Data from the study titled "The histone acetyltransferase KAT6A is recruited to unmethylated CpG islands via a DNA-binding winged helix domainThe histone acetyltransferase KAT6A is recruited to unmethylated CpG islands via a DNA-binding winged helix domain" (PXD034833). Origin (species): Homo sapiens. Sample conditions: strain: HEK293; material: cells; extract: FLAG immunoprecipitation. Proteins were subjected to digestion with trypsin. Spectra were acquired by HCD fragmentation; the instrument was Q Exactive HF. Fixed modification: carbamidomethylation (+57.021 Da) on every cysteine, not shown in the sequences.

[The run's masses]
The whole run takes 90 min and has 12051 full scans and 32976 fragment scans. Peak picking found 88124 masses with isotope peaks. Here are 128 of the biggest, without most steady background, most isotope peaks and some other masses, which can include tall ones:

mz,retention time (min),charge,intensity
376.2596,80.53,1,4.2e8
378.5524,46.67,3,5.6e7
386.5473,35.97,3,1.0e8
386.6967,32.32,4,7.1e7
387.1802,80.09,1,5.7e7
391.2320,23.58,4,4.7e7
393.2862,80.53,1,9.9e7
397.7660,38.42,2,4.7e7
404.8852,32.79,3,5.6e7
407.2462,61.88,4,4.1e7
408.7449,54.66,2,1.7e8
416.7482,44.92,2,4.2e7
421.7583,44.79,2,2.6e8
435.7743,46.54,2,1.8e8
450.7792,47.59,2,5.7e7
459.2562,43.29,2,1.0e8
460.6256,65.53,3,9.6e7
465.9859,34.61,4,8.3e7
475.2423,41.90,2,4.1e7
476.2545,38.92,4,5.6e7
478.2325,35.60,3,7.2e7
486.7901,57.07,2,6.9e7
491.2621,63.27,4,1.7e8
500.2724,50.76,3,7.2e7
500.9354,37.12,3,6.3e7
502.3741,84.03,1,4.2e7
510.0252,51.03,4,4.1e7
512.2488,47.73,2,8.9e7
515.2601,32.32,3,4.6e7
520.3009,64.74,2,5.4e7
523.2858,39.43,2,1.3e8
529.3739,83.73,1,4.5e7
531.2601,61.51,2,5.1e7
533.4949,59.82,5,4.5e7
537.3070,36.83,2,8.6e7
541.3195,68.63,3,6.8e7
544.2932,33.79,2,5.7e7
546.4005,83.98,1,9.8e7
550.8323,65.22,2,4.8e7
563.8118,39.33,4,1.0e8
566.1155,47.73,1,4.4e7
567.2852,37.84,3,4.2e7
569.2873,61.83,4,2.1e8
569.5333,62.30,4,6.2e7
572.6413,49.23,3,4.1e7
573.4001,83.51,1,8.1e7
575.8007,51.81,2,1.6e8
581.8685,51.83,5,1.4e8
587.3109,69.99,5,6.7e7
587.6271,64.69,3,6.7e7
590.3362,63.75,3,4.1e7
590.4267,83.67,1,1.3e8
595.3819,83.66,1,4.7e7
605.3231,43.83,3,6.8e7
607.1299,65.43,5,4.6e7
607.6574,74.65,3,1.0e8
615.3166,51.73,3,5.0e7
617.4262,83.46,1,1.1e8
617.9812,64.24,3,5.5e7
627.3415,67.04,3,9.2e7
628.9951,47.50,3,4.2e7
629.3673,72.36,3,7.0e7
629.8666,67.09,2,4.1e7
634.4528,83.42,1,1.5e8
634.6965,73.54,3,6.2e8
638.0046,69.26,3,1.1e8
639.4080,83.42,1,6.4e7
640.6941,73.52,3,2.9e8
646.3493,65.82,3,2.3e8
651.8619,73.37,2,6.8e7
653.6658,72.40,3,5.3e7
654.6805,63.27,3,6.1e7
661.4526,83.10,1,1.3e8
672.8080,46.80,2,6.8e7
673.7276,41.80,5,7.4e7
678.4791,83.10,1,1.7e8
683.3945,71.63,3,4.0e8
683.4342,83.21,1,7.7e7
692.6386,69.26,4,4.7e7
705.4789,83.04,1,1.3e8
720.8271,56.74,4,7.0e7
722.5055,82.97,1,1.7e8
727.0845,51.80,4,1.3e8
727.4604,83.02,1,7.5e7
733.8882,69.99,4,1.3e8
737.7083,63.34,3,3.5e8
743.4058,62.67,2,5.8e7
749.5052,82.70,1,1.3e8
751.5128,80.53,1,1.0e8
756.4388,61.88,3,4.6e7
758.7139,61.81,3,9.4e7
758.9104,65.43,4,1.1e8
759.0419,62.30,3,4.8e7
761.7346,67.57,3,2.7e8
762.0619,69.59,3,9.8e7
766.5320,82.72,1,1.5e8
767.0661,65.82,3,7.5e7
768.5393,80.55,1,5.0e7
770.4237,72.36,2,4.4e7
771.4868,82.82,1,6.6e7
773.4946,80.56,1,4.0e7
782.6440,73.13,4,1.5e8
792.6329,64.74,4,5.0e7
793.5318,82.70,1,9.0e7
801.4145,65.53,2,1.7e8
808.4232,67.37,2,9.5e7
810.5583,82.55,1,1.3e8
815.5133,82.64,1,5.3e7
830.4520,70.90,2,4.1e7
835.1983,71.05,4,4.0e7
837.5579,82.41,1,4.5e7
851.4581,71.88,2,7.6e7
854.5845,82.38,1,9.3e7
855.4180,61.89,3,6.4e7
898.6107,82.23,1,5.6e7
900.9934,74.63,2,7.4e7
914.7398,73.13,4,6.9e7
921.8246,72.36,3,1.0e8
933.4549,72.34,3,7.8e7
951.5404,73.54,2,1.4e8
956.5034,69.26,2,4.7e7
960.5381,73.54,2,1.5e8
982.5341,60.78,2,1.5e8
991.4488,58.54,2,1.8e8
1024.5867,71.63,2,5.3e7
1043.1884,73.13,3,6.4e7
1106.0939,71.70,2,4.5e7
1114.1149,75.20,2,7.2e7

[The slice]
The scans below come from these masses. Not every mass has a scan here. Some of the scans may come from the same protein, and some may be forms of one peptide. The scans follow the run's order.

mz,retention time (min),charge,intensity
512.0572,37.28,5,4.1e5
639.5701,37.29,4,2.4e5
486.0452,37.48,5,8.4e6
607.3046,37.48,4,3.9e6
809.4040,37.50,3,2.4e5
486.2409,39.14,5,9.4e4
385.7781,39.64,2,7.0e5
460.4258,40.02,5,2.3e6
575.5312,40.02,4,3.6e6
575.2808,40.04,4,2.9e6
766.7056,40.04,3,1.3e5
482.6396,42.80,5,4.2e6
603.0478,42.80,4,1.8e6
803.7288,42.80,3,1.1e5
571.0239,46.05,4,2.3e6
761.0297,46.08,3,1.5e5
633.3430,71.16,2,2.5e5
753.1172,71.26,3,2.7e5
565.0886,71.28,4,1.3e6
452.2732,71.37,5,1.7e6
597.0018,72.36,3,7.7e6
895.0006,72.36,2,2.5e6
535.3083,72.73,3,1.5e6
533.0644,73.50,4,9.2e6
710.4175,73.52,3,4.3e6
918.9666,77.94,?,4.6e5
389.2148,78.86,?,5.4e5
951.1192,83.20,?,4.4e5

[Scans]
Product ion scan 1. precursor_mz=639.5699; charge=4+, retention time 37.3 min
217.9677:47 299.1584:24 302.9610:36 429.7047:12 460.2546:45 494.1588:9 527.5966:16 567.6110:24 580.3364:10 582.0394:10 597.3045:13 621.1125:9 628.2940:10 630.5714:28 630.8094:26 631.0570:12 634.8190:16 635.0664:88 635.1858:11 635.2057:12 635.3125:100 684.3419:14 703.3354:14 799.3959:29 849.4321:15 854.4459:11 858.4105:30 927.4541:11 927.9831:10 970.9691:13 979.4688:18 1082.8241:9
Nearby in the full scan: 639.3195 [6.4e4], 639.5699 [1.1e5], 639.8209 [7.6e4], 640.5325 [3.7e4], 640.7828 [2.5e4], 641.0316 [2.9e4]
Sequence: QKQRPSEERICNAVSSSHGLDR selected as M+1 (confidence 0.90)
From: Histone acetyltransferase KAT6A (KAT6A, Q92794)
Ions assigned:
217.9677 47 unassigned
299.1584 24 y5²⁺
302.9610 36 unassigned
429.7047 12 y8²⁺
460.2546 45 y4
494.1588 9 unassigned
527.5966 16 unassigned
567.6110 24 y15³⁺
580.3364 10 unassigned
582.0394 10 unassigned
597.3045 13 y5
621.1125 9 unassigned
628.2940 10 unassigned
630.5714 28 unassigned
630.8094 26 unassigned
631.0570 12 unassigned
634.8190 16 prec-H2O⁴⁺
635.0664 88 prec-NH3⁴⁺
635.1858 11 unassigned
635.2057 12 unassigned
635.3125 100 prec-NH3⁴⁺+i
684.3419 14 y6
703.3354 14 unassigned
799.3959 29 b13²⁺
849.4321 15 unassigned
854.4459 11 b7
858.4105 30 y8
927.4541 11 b16-NH3²⁺
927.9831 10 unassigned
970.9691 13 b17-NH3²⁺
979.4688 18 b17²⁺
1082.8241 9 unassigned

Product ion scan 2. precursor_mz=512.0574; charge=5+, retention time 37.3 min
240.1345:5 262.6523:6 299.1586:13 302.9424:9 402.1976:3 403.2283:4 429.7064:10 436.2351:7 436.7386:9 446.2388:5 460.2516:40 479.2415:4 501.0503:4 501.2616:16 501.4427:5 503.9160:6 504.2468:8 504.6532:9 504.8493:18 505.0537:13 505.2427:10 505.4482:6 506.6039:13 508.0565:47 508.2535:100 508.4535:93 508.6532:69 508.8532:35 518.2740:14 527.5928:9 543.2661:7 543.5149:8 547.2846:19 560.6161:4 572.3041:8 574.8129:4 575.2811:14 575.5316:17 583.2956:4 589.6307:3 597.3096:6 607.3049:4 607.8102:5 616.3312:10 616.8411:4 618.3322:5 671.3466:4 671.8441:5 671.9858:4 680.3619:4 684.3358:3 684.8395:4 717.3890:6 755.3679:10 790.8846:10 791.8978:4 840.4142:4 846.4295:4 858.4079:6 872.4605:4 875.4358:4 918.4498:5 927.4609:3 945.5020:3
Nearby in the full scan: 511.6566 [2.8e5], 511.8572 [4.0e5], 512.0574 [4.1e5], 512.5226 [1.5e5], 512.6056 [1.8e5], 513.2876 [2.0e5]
Sequence: QKQRPSEERICNAVSSSHGLDR selected as M+2 (confidence 0.85) / something else (confidence 0.15)
From: Histone acetyltransferase KAT6A (KAT6A, Q92794)
Ions assigned:
240.1345 5 b2-NH3
262.6523 6 b4-NH3²⁺
299.1586 13 y5²⁺
302.9424 9 unassigned
402.1976 3 unassigned
403.2283 4 y3
429.7064 10 y8²⁺
436.2351 7 unassigned
436.7386 9 unassigned
446.2388 5 unassigned
460.2516 40 y4
479.2415 4 y9²⁺
501.0503 4 unassigned
501.2616 16 unassigned
501.4427 5 unassigned
503.9160 6 unassigned
504.2468 8 unassigned
504.6532 9 unassigned
504.8493 18 unassigned
505.0537 13 unassigned
505.2427 10 unassigned
505.4482 6 unassigned
506.6039 13 unassigned
508.0565 47 prec-H2O⁵⁺
508.2535 100 prec-NH3⁵⁺
508.4535 93 prec-NH3⁵⁺+i
508.6532 69 prec-NH3⁵⁺+2i
508.8532 35 prec-NH3⁵⁺+3i
518.2740 14 unassigned
527.5928 9 unassigned
543.2661 7 unassigned
543.5149 8 unassigned
547.2846 19 unassigned
560.6161 4 unassigned
572.3041 8 unassigned
574.8129 4 unassigned
575.2811 14 unassigned
575.5316 17 unassigned
583.2956 4 unassigned
589.6307 3 unassigned
597.3096 6 y5
607.3049 4 unassigned
607.8102 5 unassigned
616.3312 10 unassigned
616.8411 4 unassigned
618.3322 5 b10-NH3²⁺
671.3466 4 unassigned
671.8441 5 unassigned
671.9858 4 y18³⁺
680.3619 4 unassigned
684.3358 3 y6
684.8395 4 unassigned
717.3890 6 unassigned
755.3679 10 b12-NH3²⁺
790.8846 10 b13-NH3²⁺
791.8978 4 unassigned
840.4142 4 b14-NH3²⁺
846.4295 4 unassigned
858.4079 6 y8
872.4605 4 unassigned
875.4358 4 unassigned
918.4498 5 unassigned
927.4609 3 unassigned
945.5020 3 unassigned

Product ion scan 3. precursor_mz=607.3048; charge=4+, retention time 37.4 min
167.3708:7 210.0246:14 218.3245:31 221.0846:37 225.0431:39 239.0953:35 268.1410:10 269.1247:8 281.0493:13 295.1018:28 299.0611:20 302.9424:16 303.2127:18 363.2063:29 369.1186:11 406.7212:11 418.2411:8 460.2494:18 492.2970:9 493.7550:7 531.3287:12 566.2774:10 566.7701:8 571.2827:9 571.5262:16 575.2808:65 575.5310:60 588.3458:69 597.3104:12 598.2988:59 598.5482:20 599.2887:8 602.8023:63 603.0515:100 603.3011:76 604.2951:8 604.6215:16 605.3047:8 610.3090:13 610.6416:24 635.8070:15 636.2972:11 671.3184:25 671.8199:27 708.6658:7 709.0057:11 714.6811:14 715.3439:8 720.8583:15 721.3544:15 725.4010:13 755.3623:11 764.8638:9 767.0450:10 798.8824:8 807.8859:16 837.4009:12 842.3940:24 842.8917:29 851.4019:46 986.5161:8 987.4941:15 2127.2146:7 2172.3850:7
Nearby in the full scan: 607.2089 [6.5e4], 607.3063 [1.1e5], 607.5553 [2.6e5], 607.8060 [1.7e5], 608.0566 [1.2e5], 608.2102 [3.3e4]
Sequence: QRPSEERICNAVSSSHGLDRK (confidence 0.99)
From: Histone acetyltransferase KAT6A (KAT6A, Q92794)
Ions assigned:
167.3708 7 unassigned
210.0246 14 unassigned
218.3245 31 unassigned
221.0846 37 unassigned
225.0431 39 unassigned
239.0953 35 unassigned
268.1410 10 b2-NH3
269.1247 8 unassigned
281.0493 13 unassigned
295.1018 28 unassigned
299.0611 20 unassigned
302.9424 16 unassigned
303.2127 18 y2
363.2063 29 y6²⁺
369.1186 11 unassigned
406.7212 11 y7²⁺
418.2411 8 y3
460.2494 18 unassigned
492.2970 9 unassigned
493.7550 7 y9²⁺
531.3287 12 y4
566.2774 10 unassigned
566.7701 8 unassigned
571.2827 9 unassigned
571.5262 16 unassigned
575.2808 65 unassigned
575.5310 60 unassigned
588.3458 69 y5
597.3104 12 unassigned
598.2988 59 b5
598.5482 20 unassigned
599.2887 8 unassigned
602.8023 63 prec-H2O⁴⁺
603.0515 100 prec-NH3⁴⁺
603.3011 76 prec-NH3⁴⁺+i
604.2951 8 unassigned
604.6215 16 unassigned
605.3047 8 unassigned
610.3090 13 y16³⁺
610.6416 24 y16³⁺+i
635.8070 15 b10²⁺
636.2972 11 unassigned
671.3184 25 b11²⁺
671.8199 27 b11²⁺+i
708.6658 7 b19³⁺
709.0057 11 b19³⁺+i
714.6811 14 y19³⁺
715.3439 8 unassigned
720.8583 15 b12²⁺
721.3544 15 b12²⁺+i
725.4010 13 y6
755.3623 11 b13-H2O²⁺
764.8638 9 unassigned
767.0450 10 unassigned
798.8824 8 b14-H2O²⁺
807.8859 16 b14²⁺
837.4009 12 unassigned
842.3940 24 b15-H2O²⁺
842.8917 29 b15-NH3²⁺
851.4019 46 b15²⁺
986.5161 8 y9
987.4941 15 unassigned
2127.2146 7 unassigned
2172.3850 7 unassigned

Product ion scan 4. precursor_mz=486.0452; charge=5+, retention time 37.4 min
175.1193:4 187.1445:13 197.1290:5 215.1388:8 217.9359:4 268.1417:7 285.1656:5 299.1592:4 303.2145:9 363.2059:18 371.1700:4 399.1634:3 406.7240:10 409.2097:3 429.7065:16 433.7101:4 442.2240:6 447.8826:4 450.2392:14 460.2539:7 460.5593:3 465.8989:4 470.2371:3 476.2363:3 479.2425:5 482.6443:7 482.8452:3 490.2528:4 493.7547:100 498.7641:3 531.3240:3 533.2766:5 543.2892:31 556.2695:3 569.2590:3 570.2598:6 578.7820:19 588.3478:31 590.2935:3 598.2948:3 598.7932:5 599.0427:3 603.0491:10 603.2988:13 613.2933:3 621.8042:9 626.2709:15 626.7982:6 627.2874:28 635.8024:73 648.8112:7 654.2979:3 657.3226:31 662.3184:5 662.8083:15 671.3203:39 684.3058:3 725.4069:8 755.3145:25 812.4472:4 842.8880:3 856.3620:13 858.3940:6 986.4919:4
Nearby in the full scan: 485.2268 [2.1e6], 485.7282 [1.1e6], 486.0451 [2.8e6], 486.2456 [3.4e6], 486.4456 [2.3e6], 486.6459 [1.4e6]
Same neutral mass as scan 3, in a different charge state and at about the same time. Recurring here: that scan's b11²⁺, y2, y4, y5, y6, y6²⁺, y7²⁺ and y9²⁺.
Sequence: QRPSEERICNAVSSSHGLDRK (confidence 0.99)
From: Histone acetyltransferase KAT6A (KAT6A, Q92794)
Ions assigned:
175.1193 4 unassigned
187.1445 13 unassigned
197.1290 5 unassigned
215.1388 8 unassigned
217.9359 4 unassigned
268.1417 7 b2-NH3
285.1656 5 b2
299.1592 4 unassigned
303.2145 9 y2
363.2059 18 y6²⁺
371.1700 4 unassigned
399.1634 3 internal SSSH
406.7240 10 y7²⁺
409.2097 3 unassigned
429.7065 16 unassigned
433.7101 4 b7-NH3²⁺
442.2240 6 b7²⁺
447.8826 4 b11³⁺
450.2392 14 y8²⁺
460.2539 7 unassigned
460.5593 3 unassigned
465.8989 4 unassigned
470.2371 3 internal RPSE
476.2363 3 unassigned
479.2425 5 unassigned
482.6443 7 prec-NH3⁵⁺
482.8452 3 prec-NH3⁵⁺+i
490.2528 4 b8-NH3²⁺
493.7547 100 y9²⁺
498.7641 3 b8²⁺
531.3240 3 y4
533.2766 5 unassigned
543.2892 31 y10²⁺
556.2695 3 unassigned
569.2590 3 unassigned
570.2598 6 unassigned
578.7820 19 b9²⁺
588.3478 31 y5
590.2935 3 unassigned
598.2948 3 b5
598.7932 5 unassigned
599.0427 3 unassigned
603.0491 10 unassigned
603.2988 13 unassigned
613.2933 3 unassigned
621.8042 9 unassigned
626.2709 15 unassigned
626.7982 6 b10-H2O²⁺
627.2874 28 b10-NH3²⁺
635.8024 73 b10²⁺
648.8112 7 unassigned
654.2979 3 unassigned
657.3226 31 unassigned
662.3184 5 b11-H2O²⁺
662.8083 15 b11-NH3²⁺
671.3203 39 b11²⁺
684.3058 3 unassigned
725.4069 8 y6
755.3145 25 unassigned
812.4472 4 unassigned
842.8880 3 b15-NH3²⁺
856.3620 13 unassigned
858.3940 6 unassigned
986.4919 4 unassigned

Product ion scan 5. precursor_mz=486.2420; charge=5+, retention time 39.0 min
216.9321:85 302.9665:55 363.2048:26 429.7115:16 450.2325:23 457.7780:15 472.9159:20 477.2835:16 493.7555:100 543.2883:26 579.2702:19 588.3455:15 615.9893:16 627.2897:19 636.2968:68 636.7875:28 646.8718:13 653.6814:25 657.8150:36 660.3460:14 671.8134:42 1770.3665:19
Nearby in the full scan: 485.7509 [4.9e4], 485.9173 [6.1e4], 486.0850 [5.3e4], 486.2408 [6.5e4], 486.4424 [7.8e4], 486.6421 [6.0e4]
Relative to scan 3, this peptide measures about 0.98 Da heavier. The peaks in common include that scan's y5, y6²⁺ and y9²⁺. Shifted by that mass, divided by the ion's charge: scan 3's b10²⁺ to 636.2968, b11²⁺ to 671.8134.
Sequence: Q[+0.9840]RPSEERICNAVSSSHGLDRK (confidence 0.85) / something else (confidence 0.15)
From: Histone acetyltransferase KAT6A (KAT6A, Q92794)
Ions assigned:
216.9321 85 unassigned
302.9665 55 unassigned
363.2048 26 y6²⁺
429.7115 16 unassigned
450.2325 23 y8²⁺
457.7780 15 unassigned
472.9159 20 unassigned
477.2835 16 unassigned
493.7555 100 y9²⁺
543.2883 26 y10²⁺
579.2702 19 b9²⁺
588.3455 15 y5
615.9893 16 unassigned
627.2897 19 b10-H2O²⁺
636.2968 68 b10²⁺
636.7875 28 unassigned
646.8718 13 unassigned
653.6814 25 unassigned
657.8150 36 unassigned
660.3460 14 unassigned
671.8134 42 b11²⁺
1770.3665 19 unassigned

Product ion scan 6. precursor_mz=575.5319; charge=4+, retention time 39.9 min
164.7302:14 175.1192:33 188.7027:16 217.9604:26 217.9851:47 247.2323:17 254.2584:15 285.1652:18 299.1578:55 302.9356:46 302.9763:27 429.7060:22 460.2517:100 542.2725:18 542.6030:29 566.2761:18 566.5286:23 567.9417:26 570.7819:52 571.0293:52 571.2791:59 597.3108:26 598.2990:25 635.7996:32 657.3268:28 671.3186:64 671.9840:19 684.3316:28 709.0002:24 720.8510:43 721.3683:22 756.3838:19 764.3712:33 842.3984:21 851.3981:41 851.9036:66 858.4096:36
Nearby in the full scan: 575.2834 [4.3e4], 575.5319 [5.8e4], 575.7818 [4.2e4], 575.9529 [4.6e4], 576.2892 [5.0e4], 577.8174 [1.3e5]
Sequence: QRPSEERICNAVSSSHGLDR selected as M+1 (confidence 0.99)
From: Histone acetyltransferase KAT6A (KAT6A, Q92794)
Ions assigned:
164.7302 14 unassigned
175.1192 33 y1
188.7027 16 unassigned
217.9604 26 unassigned
217.9851 47 unassigned
247.2323 17 unassigned
254.2584 15 unassigned
285.1652 18 b2
299.1578 55 y5²⁺
302.9356 46 unassigned
302.9763 27 unassigned
429.7060 22 y8²⁺
460.2517 100 y4
542.2725 18 unassigned
542.6030 29 unassigned
566.2761 18 unassigned
566.5286 23 unassigned
567.9417 26 b15³⁺
570.7819 52 prec-H2O⁴⁺
571.0293 52 prec-NH3⁴⁺
571.2791 59 prec-NH3⁴⁺+i
597.3108 26 y5
598.2990 25 b5
635.7996 32 b10²⁺
657.3268 28 unassigned
671.3186 64 b11²⁺
671.9840 19 y18³⁺
684.3316 28 y6
709.0002 24 unassigned
720.8510 43 b12²⁺
721.3683 22 unassigned
756.3838 19 unassigned
764.3712 33 b13²⁺
842.3984 21 b15-H2O²⁺
851.3981 41 b15²⁺
851.9036 66 b15²⁺+i
858.4096 36 y8

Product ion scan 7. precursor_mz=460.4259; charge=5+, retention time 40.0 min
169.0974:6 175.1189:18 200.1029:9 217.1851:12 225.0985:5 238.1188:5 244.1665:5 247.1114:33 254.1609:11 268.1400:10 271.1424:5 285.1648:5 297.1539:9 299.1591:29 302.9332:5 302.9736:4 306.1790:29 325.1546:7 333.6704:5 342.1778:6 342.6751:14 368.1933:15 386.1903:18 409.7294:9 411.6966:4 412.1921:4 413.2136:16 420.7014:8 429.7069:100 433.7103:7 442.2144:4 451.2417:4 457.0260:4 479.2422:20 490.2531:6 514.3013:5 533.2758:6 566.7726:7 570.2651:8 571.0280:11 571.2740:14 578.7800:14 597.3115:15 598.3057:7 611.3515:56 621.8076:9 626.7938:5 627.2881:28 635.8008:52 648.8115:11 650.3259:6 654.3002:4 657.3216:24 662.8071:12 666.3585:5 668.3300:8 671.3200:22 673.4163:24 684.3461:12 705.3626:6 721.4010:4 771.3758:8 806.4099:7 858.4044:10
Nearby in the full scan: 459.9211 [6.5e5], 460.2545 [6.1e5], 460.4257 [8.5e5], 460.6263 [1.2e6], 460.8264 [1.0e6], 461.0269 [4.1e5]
Against scan 4, this peptide measures about 128.10 Da lighter. The peaks in common include that scan's b2, b9²⁺, b10²⁺ and b11²⁺. Shifted by that mass, divided by the ion's charge: scan 4's y2 to 175.1189 (y1 here), y6 to 597.3115 (y5 here), y6²⁺ to 299.1591 (y5²⁺ here), y7²⁺ to 342.6751 (y6²⁺ here), y8²⁺ to 386.1903 (y7²⁺ here).
Sequence: QRPSEERICNAVSSSHGLDR (confidence 0.99)
From: Histone acetyltransferase KAT6A (KAT6A, Q92794)
Ions assigned:
169.0974 6 unassigned
175.1189 18 y1
200.1029 9 unassigned
217.1851 12 unassigned
225.0985 5 internal SH
238.1188 5 unassigned
244.1665 5 unassigned
247.1114 33 unassigned
254.1609 11 internal RP
268.1400 10 b2-NH3
271.1424 5 unassigned
285.1648 5 b2
297.1539 9 unassigned
299.1591 29 y5²⁺
302.9332 5 unassigned
302.9736 4 unassigned
306.1790 29 unassigned
325.1546 7 unassigned
333.6704 5 y6-H2O²⁺
342.1778 6 unassigned
342.6751 14 y6²⁺
368.1933 15 unassigned
386.1903 18 y7²⁺
409.7294 9 unassigned
411.6966 4 unassigned
412.1921 4 unassigned
413.2136 16 unassigned
420.7014 8 y8-H2O²⁺
429.7069 100 y8²⁺
433.7103 7 b7-NH3²⁺
442.2144 4 unassigned
451.2417 4 b4-H2O
457.0260 4 prec-NH3⁵⁺
479.2422 20 y9²⁺
490.2531 6 b8-NH3²⁺
514.3013 5 unassigned
533.2758 6 unassigned
566.7726 7 unassigned
570.2651 8 b9-NH3²⁺
571.0280 11 unassigned
571.2740 14 unassigned
578.7800 14 b9²⁺
597.3115 15 y5
598.3057 7 unassigned
611.3515 56 unassigned
621.8076 9 unassigned
626.7938 5 b10-H2O²⁺
627.2881 28 b10-NH3²⁺
635.8008 52 b10²⁺
648.8115 11 unassigned
650.3259 6 unassigned
654.3002 4 unassigned
657.3216 24 unassigned
662.8071 12 b11-NH3²⁺
666.3585 5 unassigned
668.3300 8 unassigned
671.3200 22 b11²⁺
673.4163 24 unassigned
684.3461 12 y6
705.3626 6 unassigned
721.4010 4 unassigned
771.3758 8 y7
806.4099 7 unassigned
858.4044 10 y8

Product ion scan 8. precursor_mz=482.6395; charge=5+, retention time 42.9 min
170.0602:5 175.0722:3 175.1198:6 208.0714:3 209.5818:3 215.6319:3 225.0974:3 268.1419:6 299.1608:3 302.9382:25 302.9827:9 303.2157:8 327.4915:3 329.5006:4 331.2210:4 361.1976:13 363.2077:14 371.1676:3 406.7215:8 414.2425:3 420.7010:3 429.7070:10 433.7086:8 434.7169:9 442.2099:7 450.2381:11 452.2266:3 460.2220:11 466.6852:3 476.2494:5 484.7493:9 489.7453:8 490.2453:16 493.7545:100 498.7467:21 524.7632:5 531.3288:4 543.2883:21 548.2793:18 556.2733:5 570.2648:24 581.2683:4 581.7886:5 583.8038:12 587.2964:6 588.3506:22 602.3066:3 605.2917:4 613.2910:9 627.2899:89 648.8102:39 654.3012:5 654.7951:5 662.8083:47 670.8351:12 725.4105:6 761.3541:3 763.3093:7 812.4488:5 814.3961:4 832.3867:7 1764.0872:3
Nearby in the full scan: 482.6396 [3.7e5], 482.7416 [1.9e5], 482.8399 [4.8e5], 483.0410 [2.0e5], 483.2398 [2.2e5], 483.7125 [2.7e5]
Relative to scan 4, this peptide measures about 17.03 Da lighter. Shared peaks include scan 4's y4, y5, y6, y6²⁺, y7²⁺, y8²⁺, y9²⁺ and y10²⁺. Moved by the same mass, divided by the ion's charge: that scan's b2 to 268.1419, b5 to 581.2683, b7²⁺ to 433.7086, b8²⁺ to 490.2453, b9²⁺ to 570.2648.
Sequence: [-17.0265]-QRPSEERICNAVSSSHGLDRK (confidence 0.99)
From: Histone acetyltransferase KAT6A (KAT6A, Q92794)
Ions assigned:
170.0602 5 unassigned
175.0722 3 internal SS
175.1198 6 unassigned
208.0714 3 unassigned
209.5818 3 unassigned
215.6319 3 unassigned
225.0974 3 internal SH
268.1419 6 b2
299.1608 3 unassigned
302.9382 25 unassigned
302.9827 9 unassigned
303.2157 8 y2
327.4915 3 unassigned
329.5006 4 y9³⁺
331.2210 4 unassigned
361.1976 13 unassigned
363.2077 14 y6²⁺
371.1676 3 unassigned
406.7215 8 y7²⁺
414.2425 3 unassigned
420.7010 3 unassigned
429.7070 10 unassigned
433.7086 8 b7²⁺
434.7169 9 unassigned
442.2099 7 b11³⁺
450.2381 11 y8²⁺
452.2266 3 b4
460.2220 11 unassigned
466.6852 3 unassigned
476.2494 5 unassigned
484.7493 9 y9-H2O²⁺
489.7453 8 unassigned
490.2453 16 b8²⁺
493.7545 100 y9²⁺
498.7467 21 unassigned
524.7632 5 unassigned
531.3288 4 y4
543.2883 21 y10²⁺
548.2793 18 unassigned
556.2733 5 unassigned
570.2648 24 b9²⁺
581.2683 4 b5
581.7886 5 unassigned
583.8038 12 unassigned
587.2964 6 unassigned
588.3506 22 y5
602.3066 3 unassigned
605.2917 4 unassigned
613.2910 9 unassigned
627.2899 89 b10²⁺
648.8102 39 unassigned
654.3012 5 b11-NH3²⁺
654.7951 5 unassigned
662.8083 47 b11²⁺
670.8351 12 unassigned
725.4105 6 y6
761.3541 3 unassigned
763.3093 7 unassigned
812.4488 5 y7
814.3961 4 unassigned
832.3867 7 unassigned
1764.0872 3 unassigned

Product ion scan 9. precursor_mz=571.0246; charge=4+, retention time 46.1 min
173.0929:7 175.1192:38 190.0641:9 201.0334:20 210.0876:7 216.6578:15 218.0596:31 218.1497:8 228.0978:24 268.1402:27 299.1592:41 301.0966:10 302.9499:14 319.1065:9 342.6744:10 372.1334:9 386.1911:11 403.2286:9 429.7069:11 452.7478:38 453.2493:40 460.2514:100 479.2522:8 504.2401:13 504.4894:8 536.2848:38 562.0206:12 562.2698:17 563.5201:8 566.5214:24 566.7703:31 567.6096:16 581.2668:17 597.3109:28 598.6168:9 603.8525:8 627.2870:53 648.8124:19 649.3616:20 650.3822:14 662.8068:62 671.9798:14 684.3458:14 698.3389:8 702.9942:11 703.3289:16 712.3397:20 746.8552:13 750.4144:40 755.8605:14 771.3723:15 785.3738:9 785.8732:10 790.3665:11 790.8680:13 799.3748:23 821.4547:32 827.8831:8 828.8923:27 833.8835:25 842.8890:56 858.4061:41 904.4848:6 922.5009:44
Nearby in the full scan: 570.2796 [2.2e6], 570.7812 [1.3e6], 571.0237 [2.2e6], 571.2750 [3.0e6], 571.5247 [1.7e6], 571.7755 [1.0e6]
Compared with scan 7, this peptide measures about 17.02 Da lighter. Recurring here: scan 7's y5, y5²⁺, y6, y6²⁺, y7, y7²⁺, y8 and y8²⁺. Moved by the same mass, divided by the ion's charge: scan 7's b2 to 268.1402, b10²⁺ to 627.2870, b11²⁺ to 662.8068.
Sequence: [-17.0265]-QRPSEERICNAVSSSHGLDR (confidence 0.99)
From: Histone acetyltransferase KAT6A (KAT6A, Q92794)
Ions assigned:
173.0929 7 unassigned
175.1192 38 y1
190.0641 9 unassigned
201.0334 20 unassigned
210.0876 7 unassigned
216.6578 15 unassigned
218.0596 31 unassigned
218.1497 8 unassigned
228.0978 24 unassigned
268.1402 27 b2
299.1592 41 y5²⁺
301.0966 10 unassigned
302.9499 14 unassigned
319.1065 9 unassigned
342.6744 10 y6²⁺
372.1334 9 unassigned
386.1911 11 y7²⁺
403.2286 9 y3
429.7069 11 y8²⁺
452.7478 38 unassigned
453.2493 40 unassigned
460.2514 100 y4
479.2522 8 unassigned
504.2401 13 b13³⁺
504.4894 8 unassigned
536.2848 38 unassigned
562.0206 12 unassigned
562.2698 17 unassigned
563.5201 8 unassigned
566.5214 24 prec-H2O⁴⁺
566.7703 31 prec-NH3⁴⁺
567.6096 16 y15³⁺
581.2668 17 b5
597.3109 28 y5
598.6168 9 unassigned
603.8525 8 unassigned
627.2870 53 b10²⁺
648.8124 19 unassigned
649.3616 20 unassigned
650.3822 14 unassigned
662.8068 62 b11²⁺
671.9798 14 y18³⁺
684.3458 14 y6
698.3389 8 unassigned
702.9942 11 b19³⁺
703.3289 16 b12-H2O²⁺
712.3397 20 b12²⁺
746.8552 13 b13-H2O²⁺
750.4144 40 unassigned
755.8605 14 b13²⁺
771.3723 15 y7
785.3738 9 unassigned
785.8732 10 unassigned
790.3665 11 b14-H2O²⁺
790.8680 13 b14-H2O²⁺+i
799.3748 23 b14²⁺
821.4547 32 unassigned
827.8831 8 unassigned
828.8923 27 unassigned
833.8835 25 b15-H2O²⁺
842.8890 56 b15²⁺
858.4061 41 y8
904.4848 6 unassigned
922.5009 44 unassigned

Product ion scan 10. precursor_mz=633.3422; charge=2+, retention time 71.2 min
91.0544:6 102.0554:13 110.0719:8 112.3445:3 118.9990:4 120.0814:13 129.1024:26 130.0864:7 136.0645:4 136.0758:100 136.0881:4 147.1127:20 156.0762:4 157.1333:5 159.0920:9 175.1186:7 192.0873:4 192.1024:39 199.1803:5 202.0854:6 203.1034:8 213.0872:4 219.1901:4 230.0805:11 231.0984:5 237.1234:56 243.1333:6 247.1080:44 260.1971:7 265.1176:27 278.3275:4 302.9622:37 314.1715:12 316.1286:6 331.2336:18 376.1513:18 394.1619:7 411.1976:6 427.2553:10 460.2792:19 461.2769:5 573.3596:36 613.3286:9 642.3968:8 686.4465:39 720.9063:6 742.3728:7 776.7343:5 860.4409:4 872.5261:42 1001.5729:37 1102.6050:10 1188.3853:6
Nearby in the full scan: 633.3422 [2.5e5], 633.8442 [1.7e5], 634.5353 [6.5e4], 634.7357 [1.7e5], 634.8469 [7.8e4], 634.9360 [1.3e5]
Sequence: YTEWILEAIK (confidence 0.99)
From: Histone acetyltransferase KAT6A (KAT6A, Q92794)
Ions assigned:
91.0544 6 unassigned
102.0554 13 Imm-E
110.0719 8 unassigned
112.3445 3 unassigned
118.9990 4 unassigned
120.0814 13 unassigned
129.1024 26 y1-H2O
130.0864 7 y1-NH3
136.0645 4 unassigned
136.0758 100 Imm-Y
136.0881 4 unassigned
147.1127 20 y1
156.0762 4 unassigned
157.1333 5 unassigned
159.0920 9 Imm-W
175.1186 7 unassigned
192.0873 4 unassigned
192.1024 39 unassigned
199.1803 5 unassigned
202.0854 6 unassigned
203.1034 8 internal TE-CO
213.0872 4 internal TE-H2O
219.1901 4 unassigned
230.0805 11 unassigned
231.0984 5 internal TE
237.1234 56 a2
243.1333 6 internal LE
247.1080 44 b2-H2O
260.1971 7 y2
265.1176 27 b2
278.3275 4 unassigned
302.9622 37 unassigned
314.1715 12 internal LEA
316.1286 6 internal EW
331.2336 18 y3
376.1513 18 b3-H2O
394.1619 7 b3
411.1976 6 unassigned
427.2553 10 internal ILEA
460.2792 19 y4
461.2769 5 unassigned
573.3596 36 y5
613.3286 9 unassigned
642.3968 8 unassigned
686.4465 39 y6
720.9063 6 unassigned
742.3728 7 unassigned
776.7343 5 unassigned
860.4409 4 unassigned
872.5261 42 y7
1001.5729 37 y8
1102.6050 10 y9
1188.3853 6 unassigned

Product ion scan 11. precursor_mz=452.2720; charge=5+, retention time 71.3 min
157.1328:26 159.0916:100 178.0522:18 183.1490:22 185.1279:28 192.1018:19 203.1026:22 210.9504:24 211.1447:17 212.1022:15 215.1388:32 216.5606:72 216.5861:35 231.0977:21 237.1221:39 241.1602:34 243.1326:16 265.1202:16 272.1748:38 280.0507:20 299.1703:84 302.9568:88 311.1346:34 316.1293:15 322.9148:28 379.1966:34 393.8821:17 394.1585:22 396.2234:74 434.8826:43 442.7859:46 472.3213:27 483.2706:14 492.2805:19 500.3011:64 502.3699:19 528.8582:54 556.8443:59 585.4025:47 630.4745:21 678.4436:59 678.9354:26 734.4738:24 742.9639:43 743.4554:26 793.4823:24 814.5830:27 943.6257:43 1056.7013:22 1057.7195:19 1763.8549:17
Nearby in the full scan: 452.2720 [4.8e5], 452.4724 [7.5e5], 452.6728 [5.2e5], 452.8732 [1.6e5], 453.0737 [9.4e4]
Sequence: LANPLYTEWILEAIKKVKK (confidence 0.99)
From: Histone acetyltransferase KAT6A (KAT6A, Q92794)
Ions assigned:
157.1328 26 a2
159.0916 100 Imm-W
178.0522 18 unassigned
183.1490 22 internal PL-CO
185.1279 28 b2
192.1018 19 unassigned
203.1026 22 internal TE-CO
210.9504 24 unassigned
211.1447 17 internal PL
212.1022 15 internal NP
215.1388 32 internal LE-CO
216.5606 72 unassigned
216.5861 35 unassigned
231.0977 21 internal TE
237.1221 39 unassigned
241.1602 34 unassigned
243.1326 16 internal LE
265.1202 16 unassigned
272.1748 38 unassigned
280.0507 20 unassigned
299.1703 84 b3
302.9568 88 unassigned
311.1346 34 unassigned
316.1293 15 internal EW
322.9148 28 unassigned
379.1966 34 b4-NH3
393.8821 17 unassigned
394.1585 22 internal YTE
396.2234 74 b4
434.8826 43 unassigned
442.7859 46 unassigned
472.3213 27 y8²⁺
483.2706 14 unassigned
492.2805 19 b5-NH3
500.3011 64 unassigned
502.3699 19 y4
528.8582 54 y9²⁺
556.8443 59 unassigned
585.4025 47 y10²⁺
630.4745 21 y5
678.4436 59 y11²⁺
678.9354 26 unassigned
734.4738 24 unassigned
742.9639 43 y12²⁺
743.4554 26 unassigned
793.4823 24 y13²⁺
814.5830 27 y7
943.6257 43 y8
1056.7013 22 y9
1057.7195 19 unassigned
1763.8549 17 unassigned

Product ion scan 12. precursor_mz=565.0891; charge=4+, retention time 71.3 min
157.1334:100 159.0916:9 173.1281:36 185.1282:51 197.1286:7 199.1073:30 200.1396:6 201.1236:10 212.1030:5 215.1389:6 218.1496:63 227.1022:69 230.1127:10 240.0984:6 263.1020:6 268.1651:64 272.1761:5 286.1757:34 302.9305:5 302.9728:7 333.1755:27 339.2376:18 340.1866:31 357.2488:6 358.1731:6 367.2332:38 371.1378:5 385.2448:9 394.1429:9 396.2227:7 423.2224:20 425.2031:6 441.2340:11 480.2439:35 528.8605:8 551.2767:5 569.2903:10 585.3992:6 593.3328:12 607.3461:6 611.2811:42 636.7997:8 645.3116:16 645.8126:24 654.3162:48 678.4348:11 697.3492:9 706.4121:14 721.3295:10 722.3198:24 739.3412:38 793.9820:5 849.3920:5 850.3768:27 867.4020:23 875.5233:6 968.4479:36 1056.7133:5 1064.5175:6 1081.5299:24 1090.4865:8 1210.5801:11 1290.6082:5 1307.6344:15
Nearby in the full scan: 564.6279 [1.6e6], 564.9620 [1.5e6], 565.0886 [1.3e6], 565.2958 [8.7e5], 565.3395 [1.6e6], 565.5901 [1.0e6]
The same neutral mass as scan 11, in a different charge state and at about the same time. The peaks in common include that scan's b2, b4, y9, y9²⁺, y10²⁺ and y11²⁺.
Sequence: LANPLYTEWILEAIKKVKK (confidence 0.90)
From: Histone acetyltransferase KAT6A (KAT6A, Q92794)
Ions assigned:
157.1334 100 a2
159.0916 9 Imm-W
173.1281 36 unassigned
185.1282 51 b2
197.1286 7 unassigned
199.1073 30 unassigned
200.1396 6 unassigned
201.1236 10 unassigned
212.1030 5 unassigned
215.1389 6 unassigned
218.1496 63 unassigned
227.1022 69 unassigned
230.1127 10 unassigned
240.0984 6 unassigned
263.1020 6 unassigned
268.1651 64 unassigned
272.1761 5 unassigned
286.1757 34 unassigned
302.9305 5 unassigned
302.9728 7 unassigned
333.1755 27 unassigned
339.2376 18 unassigned
340.1866 31 unassigned
357.2488 6 y3-NH3
358.1731 6 unassigned
367.2332 38 unassigned
371.1378 5 unassigned
385.2448 9 unassigned
394.1429 9 unassigned
396.2227 7 b4
423.2224 20 unassigned
425.2031 6 unassigned
441.2340 11 unassigned
480.2439 35 unassigned
528.8605 8 y9²⁺
551.2767 5 unassigned
569.2903 10 unassigned
585.3992 6 y10²⁺
593.3328 12 unassigned
607.3461 6 unassigned
611.2811 42 unassigned
636.7997 8 unassigned
645.3116 16 unassigned
645.8126 24 unassigned
654.3162 48 unassigned
678.4348 11 y11²⁺
697.3492 9 unassigned
706.4121 14 unassigned
721.3295 10 unassigned
722.3198 24 unassigned
739.3412 38 unassigned
793.9820 5 unassigned
849.3920 5 unassigned
850.3768 27 unassigned
867.4020 23 unassigned
875.5233 6 unassigned
968.4479 36 unassigned
1056.7133 5 y9
1064.5175 6 unassigned
1081.5299 24 unassigned
1090.4865 8 unassigned
1210.5801 11 unassigned
1290.6082 5 unassigned
1307.6344 15 unassigned
Likely also present: ALTVPELTQQMFDAK, 3+, precursor 564.63. Ions: y2 218.1496, b3 286.1757, y3 333.1755, b4 385.2448, y4 480.2439, y5 611.2811, y6 739.3412, y7 867.4020, y8 968.4479, y9 1081.5299, y10 1210.5801, y11 1307.6344

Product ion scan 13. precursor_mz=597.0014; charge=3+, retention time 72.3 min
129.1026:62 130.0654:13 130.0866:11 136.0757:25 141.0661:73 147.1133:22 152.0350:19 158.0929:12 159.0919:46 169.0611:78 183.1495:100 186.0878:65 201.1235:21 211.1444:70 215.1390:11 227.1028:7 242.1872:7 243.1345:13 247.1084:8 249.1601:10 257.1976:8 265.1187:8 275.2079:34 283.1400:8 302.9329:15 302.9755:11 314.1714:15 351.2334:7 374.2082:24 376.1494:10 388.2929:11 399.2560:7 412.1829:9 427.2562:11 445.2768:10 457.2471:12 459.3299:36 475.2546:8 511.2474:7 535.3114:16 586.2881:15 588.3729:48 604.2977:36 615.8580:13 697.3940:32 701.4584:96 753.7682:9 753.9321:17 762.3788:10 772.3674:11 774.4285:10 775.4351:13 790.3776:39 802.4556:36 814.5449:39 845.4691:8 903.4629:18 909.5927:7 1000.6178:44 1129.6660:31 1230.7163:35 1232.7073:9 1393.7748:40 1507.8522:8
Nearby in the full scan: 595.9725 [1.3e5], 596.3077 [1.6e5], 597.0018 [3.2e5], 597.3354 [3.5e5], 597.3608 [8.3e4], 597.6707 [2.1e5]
Sequence: ANPLYTEWILEAIKK (confidence 0.99)
From: Histone acetyltransferase KAT6A (KAT6A, Q92794)
Ions assigned:
129.1026 62 y1-H2O
130.0654 13 unassigned
130.0866 11 y1-NH3
136.0757 25 Imm-Y
141.0661 73 unassigned
147.1133 22 y1
152.0350 19 unassigned
158.0929 12 a2
159.0919 46 Imm-W
169.0611 78 b2-NH3
183.1495 100 internal PL-CO
186.0878 65 b2
201.1235 21 unassigned
211.1444 70 internal PL
215.1390 11 internal LE-CO
227.1028 7 unassigned
242.1872 7 internal IK
243.1345 13 internal LE
247.1084 8 internal YT-H2O
249.1601 10 unassigned
257.1976 8 y2-H2O
265.1187 8 internal YT
275.2079 34 y2
283.1400 8 b3
302.9329 15 unassigned
302.9755 11 unassigned
314.1714 15 internal LEA
351.2334 7 y6²⁺
374.2082 24 internal PLY
376.1494 10 unassigned
388.2929 11 y3
399.2560 7 y7-NH3²⁺
412.1829 9 unassigned
427.2562 11 internal ILEA
445.2768 10 unassigned
457.2471 12 unassigned
459.3299 36 y4
475.2546 8 internal PLYT
511.2474 7 unassigned
535.3114 16 y13³⁺
586.2881 15 unassigned
588.3729 48 y5
604.2977 36 internal PLYTE
615.8580 13 y10²⁺
697.3940 32 y11²⁺
701.4584 96 y6
753.7682 9 unassigned
753.9321 17 y12²⁺
762.3788 10 unassigned
772.3674 11 unassigned
774.4285 10 unassigned
775.4351 13 unassigned
790.3776 39 internal PLYTEW
802.4556 36 y13²⁺
814.5449 39 y7
845.4691 8 unassigned
903.4629 18 unassigned
909.5927 7 unassigned
1000.6178 44 y8
1129.6660 31 y9
1230.7163 35 y10
1232.7073 9 unassigned
1393.7748 40 y11
1507.8522 8 unassigned

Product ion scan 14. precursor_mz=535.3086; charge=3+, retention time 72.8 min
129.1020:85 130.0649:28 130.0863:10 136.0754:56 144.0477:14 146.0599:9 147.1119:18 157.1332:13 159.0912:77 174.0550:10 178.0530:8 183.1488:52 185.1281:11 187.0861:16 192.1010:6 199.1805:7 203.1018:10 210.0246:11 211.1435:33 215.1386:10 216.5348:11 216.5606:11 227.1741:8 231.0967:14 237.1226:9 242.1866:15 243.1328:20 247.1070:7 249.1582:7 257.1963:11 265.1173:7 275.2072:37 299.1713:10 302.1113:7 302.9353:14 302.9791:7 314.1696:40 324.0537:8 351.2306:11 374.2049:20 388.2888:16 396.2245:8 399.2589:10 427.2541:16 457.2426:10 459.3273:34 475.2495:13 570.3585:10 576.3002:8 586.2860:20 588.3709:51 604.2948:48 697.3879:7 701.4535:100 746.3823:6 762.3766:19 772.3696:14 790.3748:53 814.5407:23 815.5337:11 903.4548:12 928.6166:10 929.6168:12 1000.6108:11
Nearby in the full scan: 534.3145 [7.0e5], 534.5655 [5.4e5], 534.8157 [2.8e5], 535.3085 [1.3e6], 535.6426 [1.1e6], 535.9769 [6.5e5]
Compared with scan 13, the neutral mass is about 185.08 Da lighter. Recurring here: scan 13's y3, y4, y5, y6, y6²⁺, y7, y8 and y11²⁺.
Sequence: PLYTEWILEAIKK (confidence 0.99)
From: Histone acetyltransferase KAT6A (KAT6A, Q92794)
Ions assigned:
129.1020 85 y1-H2O
130.0649 28 unassigned
130.0863 10 y1-NH3
136.0754 56 Imm-Y
144.0477 14 unassigned
146.0599 9 unassigned
147.1119 18 y1
157.1332 13 internal AI-CO
159.0912 77 Imm-W
174.0550 10 unassigned
178.0530 8 unassigned
183.1488 52 a2
185.1281 11 internal AI
187.0861 16 unassigned
192.1010 6 unassigned
199.1805 7 internal IL-CO
203.1018 10 internal TE-CO
210.0246 11 unassigned
211.1435 33 b2
215.1386 10 internal LE-CO
216.5348 11 unassigned
216.5606 11 unassigned
227.1741 8 internal IL
231.0967 14 internal TE
237.1226 9 internal YT-CO
242.1866 15 internal IK
243.1328 20 internal LE
247.1070 7 internal YT-H2O
249.1582 7 unassigned
257.1963 11 y2-H2O
265.1173 7 internal YT
275.2072 37 y2
299.1713 10 unassigned
302.1113 7 unassigned
302.9353 14 unassigned
302.9791 7 unassigned
314.1696 40 internal LEA
324.0537 8 unassigned
351.2306 11 y6²⁺
374.2049 20 b3
388.2888 16 y3
396.2245 8 unassigned
399.2589 10 y7-NH3²⁺
427.2541 16 internal ILEA
457.2426 10 b4-H2O
459.3273 34 y4
475.2495 13 b4
570.3585 10 y5-H2O
576.3002 8 a5
586.2860 20 b5-H2O
588.3709 51 y5
604.2948 48 b5
697.3879 7 y11²⁺
701.4535 100 y6
746.3823 6 unassigned
762.3766 19 a6
772.3696 14 b6-H2O
790.3748 53 b6
814.5407 23 y7
815.5337 11 unassigned
903.4548 12 b7
928.6166 10 unassigned
929.6168 12 unassigned
1000.6108 11 y8

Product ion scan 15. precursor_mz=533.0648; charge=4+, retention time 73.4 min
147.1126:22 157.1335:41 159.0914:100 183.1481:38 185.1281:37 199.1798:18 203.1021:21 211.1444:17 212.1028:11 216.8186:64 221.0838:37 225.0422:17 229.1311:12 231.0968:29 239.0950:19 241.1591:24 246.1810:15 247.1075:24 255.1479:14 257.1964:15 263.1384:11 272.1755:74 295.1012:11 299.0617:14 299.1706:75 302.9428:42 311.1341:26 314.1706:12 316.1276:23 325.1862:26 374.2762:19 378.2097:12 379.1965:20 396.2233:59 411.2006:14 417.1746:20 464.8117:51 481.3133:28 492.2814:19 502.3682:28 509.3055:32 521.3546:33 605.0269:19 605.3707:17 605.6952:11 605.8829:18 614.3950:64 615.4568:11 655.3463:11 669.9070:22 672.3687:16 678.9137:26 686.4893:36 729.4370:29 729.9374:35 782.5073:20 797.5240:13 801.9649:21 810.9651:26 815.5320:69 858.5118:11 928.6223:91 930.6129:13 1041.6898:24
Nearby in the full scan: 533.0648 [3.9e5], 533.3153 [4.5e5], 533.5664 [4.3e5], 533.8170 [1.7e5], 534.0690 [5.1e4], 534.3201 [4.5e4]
Relative to scan 11, this peptide measures about 128.09 Da lighter. Shared peaks include that scan's b2, b3 and b4. Moved by the same mass: that scan's y4 to 374.2762 (y3 here), y5 to 502.3682 (y4 here), y7 to 686.4893 (y6 here), y8 to 815.5320 (y7 here), y9 to 928.6223 (y8 here).
Sequence: LANPLYTEWILEAIKKVK (confidence 0.99)
From: Histone acetyltransferase KAT6A (KAT6A, Q92794)
Ions assigned:
147.1126 22 y1
157.1335 41 a2
159.0914 100 Imm-W
183.1481 38 internal PL-CO
185.1281 37 b2
199.1798 18 unassigned
203.1021 21 internal TE-CO
211.1444 17 internal PL
212.1028 11 internal NP
216.8186 64 unassigned
221.0838 37 unassigned
225.0422 17 unassigned
229.1311 12 unassigned
231.0968 29 internal TE
239.0950 19 unassigned
241.1591 24 unassigned
246.1810 15 y2
247.1075 24 unassigned
255.1479 14 unassigned
257.1964 15 internal KK
263.1384 11 unassigned
272.1755 74 unassigned
295.1012 11 unassigned
299.0617 14 unassigned
299.1706 75 b3
302.9428 42 unassigned
311.1341 26 unassigned
314.1706 12 internal LEA
316.1276 23 internal EW
325.1862 26 internal NPL
374.2762 19 y3
378.2097 12 b4-H2O
379.1965 20 b4-NH3
396.2233 59 b4
411.2006 14 unassigned
417.1746 20 internal TEW
464.8117 51 y8²⁺
481.3133 28 a5
492.2814 19 b5-NH3
502.3682 28 y4
509.3055 32 b5
521.3546 33 y9²⁺
605.0269 19 unassigned
605.3707 17 unassigned
605.6952 11 unassigned
605.8829 18 y10-NH3²⁺
614.3950 64 y10²⁺
615.4568 11 y5
655.3463 11 b6-NH3
669.9070 22 y11-H2O²⁺
672.3687 16 b6
678.9137 26 y11²⁺
686.4893 36 y6
729.4370 29 y12²⁺
729.9374 35 y12²⁺+i
782.5073 20 unassigned
797.5240 13 y7-H2O
801.9649 21 y13-H2O²⁺
810.9651 26 y13²⁺
815.5320 69 y7
858.5118 11 y14-H2O²⁺
928.6223 91 y8
930.6129 13 unassigned
1041.6898 24 y9

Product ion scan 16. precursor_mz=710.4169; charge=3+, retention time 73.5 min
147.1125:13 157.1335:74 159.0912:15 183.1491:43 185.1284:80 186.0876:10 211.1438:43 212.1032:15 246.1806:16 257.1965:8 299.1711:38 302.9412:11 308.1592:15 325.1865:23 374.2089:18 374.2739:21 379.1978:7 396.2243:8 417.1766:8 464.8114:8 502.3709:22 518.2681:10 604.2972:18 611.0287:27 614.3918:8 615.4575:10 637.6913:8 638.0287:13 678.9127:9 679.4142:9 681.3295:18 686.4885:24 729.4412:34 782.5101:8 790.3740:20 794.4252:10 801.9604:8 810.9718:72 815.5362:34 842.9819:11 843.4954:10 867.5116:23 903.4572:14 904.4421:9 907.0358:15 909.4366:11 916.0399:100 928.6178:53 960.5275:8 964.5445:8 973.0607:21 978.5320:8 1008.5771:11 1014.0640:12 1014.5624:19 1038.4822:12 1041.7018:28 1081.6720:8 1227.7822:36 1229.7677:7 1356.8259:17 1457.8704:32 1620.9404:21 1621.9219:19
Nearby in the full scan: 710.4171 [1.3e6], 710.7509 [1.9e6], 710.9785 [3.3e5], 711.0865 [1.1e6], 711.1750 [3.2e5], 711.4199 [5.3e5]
Same neutral mass as scan 15, at another charge and at about the same time. Recurring here: scan 15's y7, y8, y8²⁺, y9, y10²⁺, y11²⁺, y12²⁺ and y13²⁺.
Sequence: LANPLYTEWILEAIKKVK (confidence 0.99)
From: Histone acetyltransferase KAT6A (KAT6A, Q92794)
Ions assigned:
147.1125 13 y1
157.1335 74 a2
159.0912 15 Imm-W
183.1491 43 internal PL-CO
185.1284 80 b2
186.0876 10 internal AN
211.1438 43 internal PL
212.1032 15 internal NP
246.1806 16 y2
257.1965 8 internal KK
299.1711 38 b3
302.9412 11 unassigned
308.1592 15 unassigned
325.1865 23 internal NPL
374.2089 18 internal PLY
374.2739 21 y3
379.1978 7 b4-NH3
396.2243 8 b4
417.1766 8 internal TEW
464.8114 8 y8²⁺
502.3709 22 y4
518.2681 10 unassigned
604.2972 18 internal PLYTE
611.0287 27 y15³⁺
614.3918 8 y10²⁺
615.4575 10 y5
637.6913 8 unassigned
638.0287 13 unassigned
678.9127 9 y11²⁺
679.4142 9 y11²⁺+i
681.3295 18 unassigned
686.4885 24 y6
729.4412 34 y12²⁺
782.5101 8 unassigned
790.3740 20 internal PLYTEW
794.4252 10 unassigned
801.9604 8 y13-H2O²⁺
810.9718 72 y13²⁺
815.5362 34 y7
842.9819 11 unassigned
843.4954 10 unassigned
867.5116 23 y14²⁺
903.4572 14 unassigned
904.4421 9 unassigned
907.0358 15 y15-H2O²⁺
909.4366 11 unassigned
916.0399 100 y15²⁺
928.6178 53 y8
960.5275 8 unassigned
964.5445 8 y16-NH3²⁺
973.0607 21 y16²⁺
978.5320 8 unassigned
1008.5771 11 y17²⁺
1014.0640 12 unassigned
1014.5624 19 unassigned
1038.4822 12 unassigned
1041.7018 28 y9
1081.6720 8 unassigned
1227.7822 36 y10
1229.7677 7 unassigned
1356.8259 17 y11
1457.8704 32 y12
1620.9404 21 y13
1621.9219 19 unassigned

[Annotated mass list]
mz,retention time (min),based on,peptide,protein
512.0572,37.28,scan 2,QKQRPSEERICNAVSSSHGLDR selected as M+2,KAT6A
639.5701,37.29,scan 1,QKQRPSEERICNAVSSSHGLDR selected as M+1,KAT6A
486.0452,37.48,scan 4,QRPSEERICNAVSSSHGLDRK,KAT6A
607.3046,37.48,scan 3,QRPSEERICNAVSSSHGLDRK,KAT6A
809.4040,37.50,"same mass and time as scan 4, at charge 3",QRPSEERICNAVSSSHGLDRK,KAT6A
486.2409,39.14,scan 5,Q[+0.9840]RPSEERICNAVSSSHGLDRK,KAT6A
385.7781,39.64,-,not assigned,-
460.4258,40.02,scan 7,QRPSEERICNAVSSSHGLDR,KAT6A
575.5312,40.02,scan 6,QRPSEERICNAVSSSHGLDR selected as M+1,KAT6A
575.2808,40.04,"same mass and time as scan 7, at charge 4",QRPSEERICNAVSSSHGLDR,KAT6A
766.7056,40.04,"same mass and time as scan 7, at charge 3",QRPSEERICNAVSSSHGLDR,KAT6A
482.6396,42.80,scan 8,[-17.0265]-QRPSEERICNAVSSSHGLDRK,KAT6A
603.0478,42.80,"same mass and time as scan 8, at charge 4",[-17.0265]-QRPSEERICNAVSSSHGLDRK,KAT6A
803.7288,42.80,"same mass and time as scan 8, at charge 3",[-17.0265]-QRPSEERICNAVSSSHGLDRK,KAT6A
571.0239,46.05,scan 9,[-17.0265]-QRPSEERICNAVSSSHGLDR,KAT6A
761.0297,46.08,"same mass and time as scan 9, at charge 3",[-17.0265]-QRPSEERICNAVSSSHGLDR,KAT6A
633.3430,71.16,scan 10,YTEWILEAIK,KAT6A
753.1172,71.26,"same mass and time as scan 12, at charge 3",LANPLYTEWILEAIKKVKK,KAT6A
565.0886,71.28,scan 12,LANPLYTEWILEAIKKVKK,KAT6A
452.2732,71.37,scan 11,LANPLYTEWILEAIKKVKK,KAT6A
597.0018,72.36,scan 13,ANPLYTEWILEAIKK,KAT6A
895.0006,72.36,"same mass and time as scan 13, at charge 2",ANPLYTEWILEAIKK,KAT6A
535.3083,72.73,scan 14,PLYTEWILEAIKK,KAT6A
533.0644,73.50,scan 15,LANPLYTEWILEAIKKVK,KAT6A
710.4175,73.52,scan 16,LANPLYTEWILEAIKKVK,KAT6A
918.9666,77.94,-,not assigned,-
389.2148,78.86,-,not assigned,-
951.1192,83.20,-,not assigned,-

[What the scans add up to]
- Scans 1, 2, 3, 4, 5, 6, 7, 8, 9, 10, 11, 12, 13, 14, 15 and 16: 8 peptides of Histone acetyltransferase KAT6A (KAT6A, Q92794). These scans cover residues 4-45 of its 2004 residues.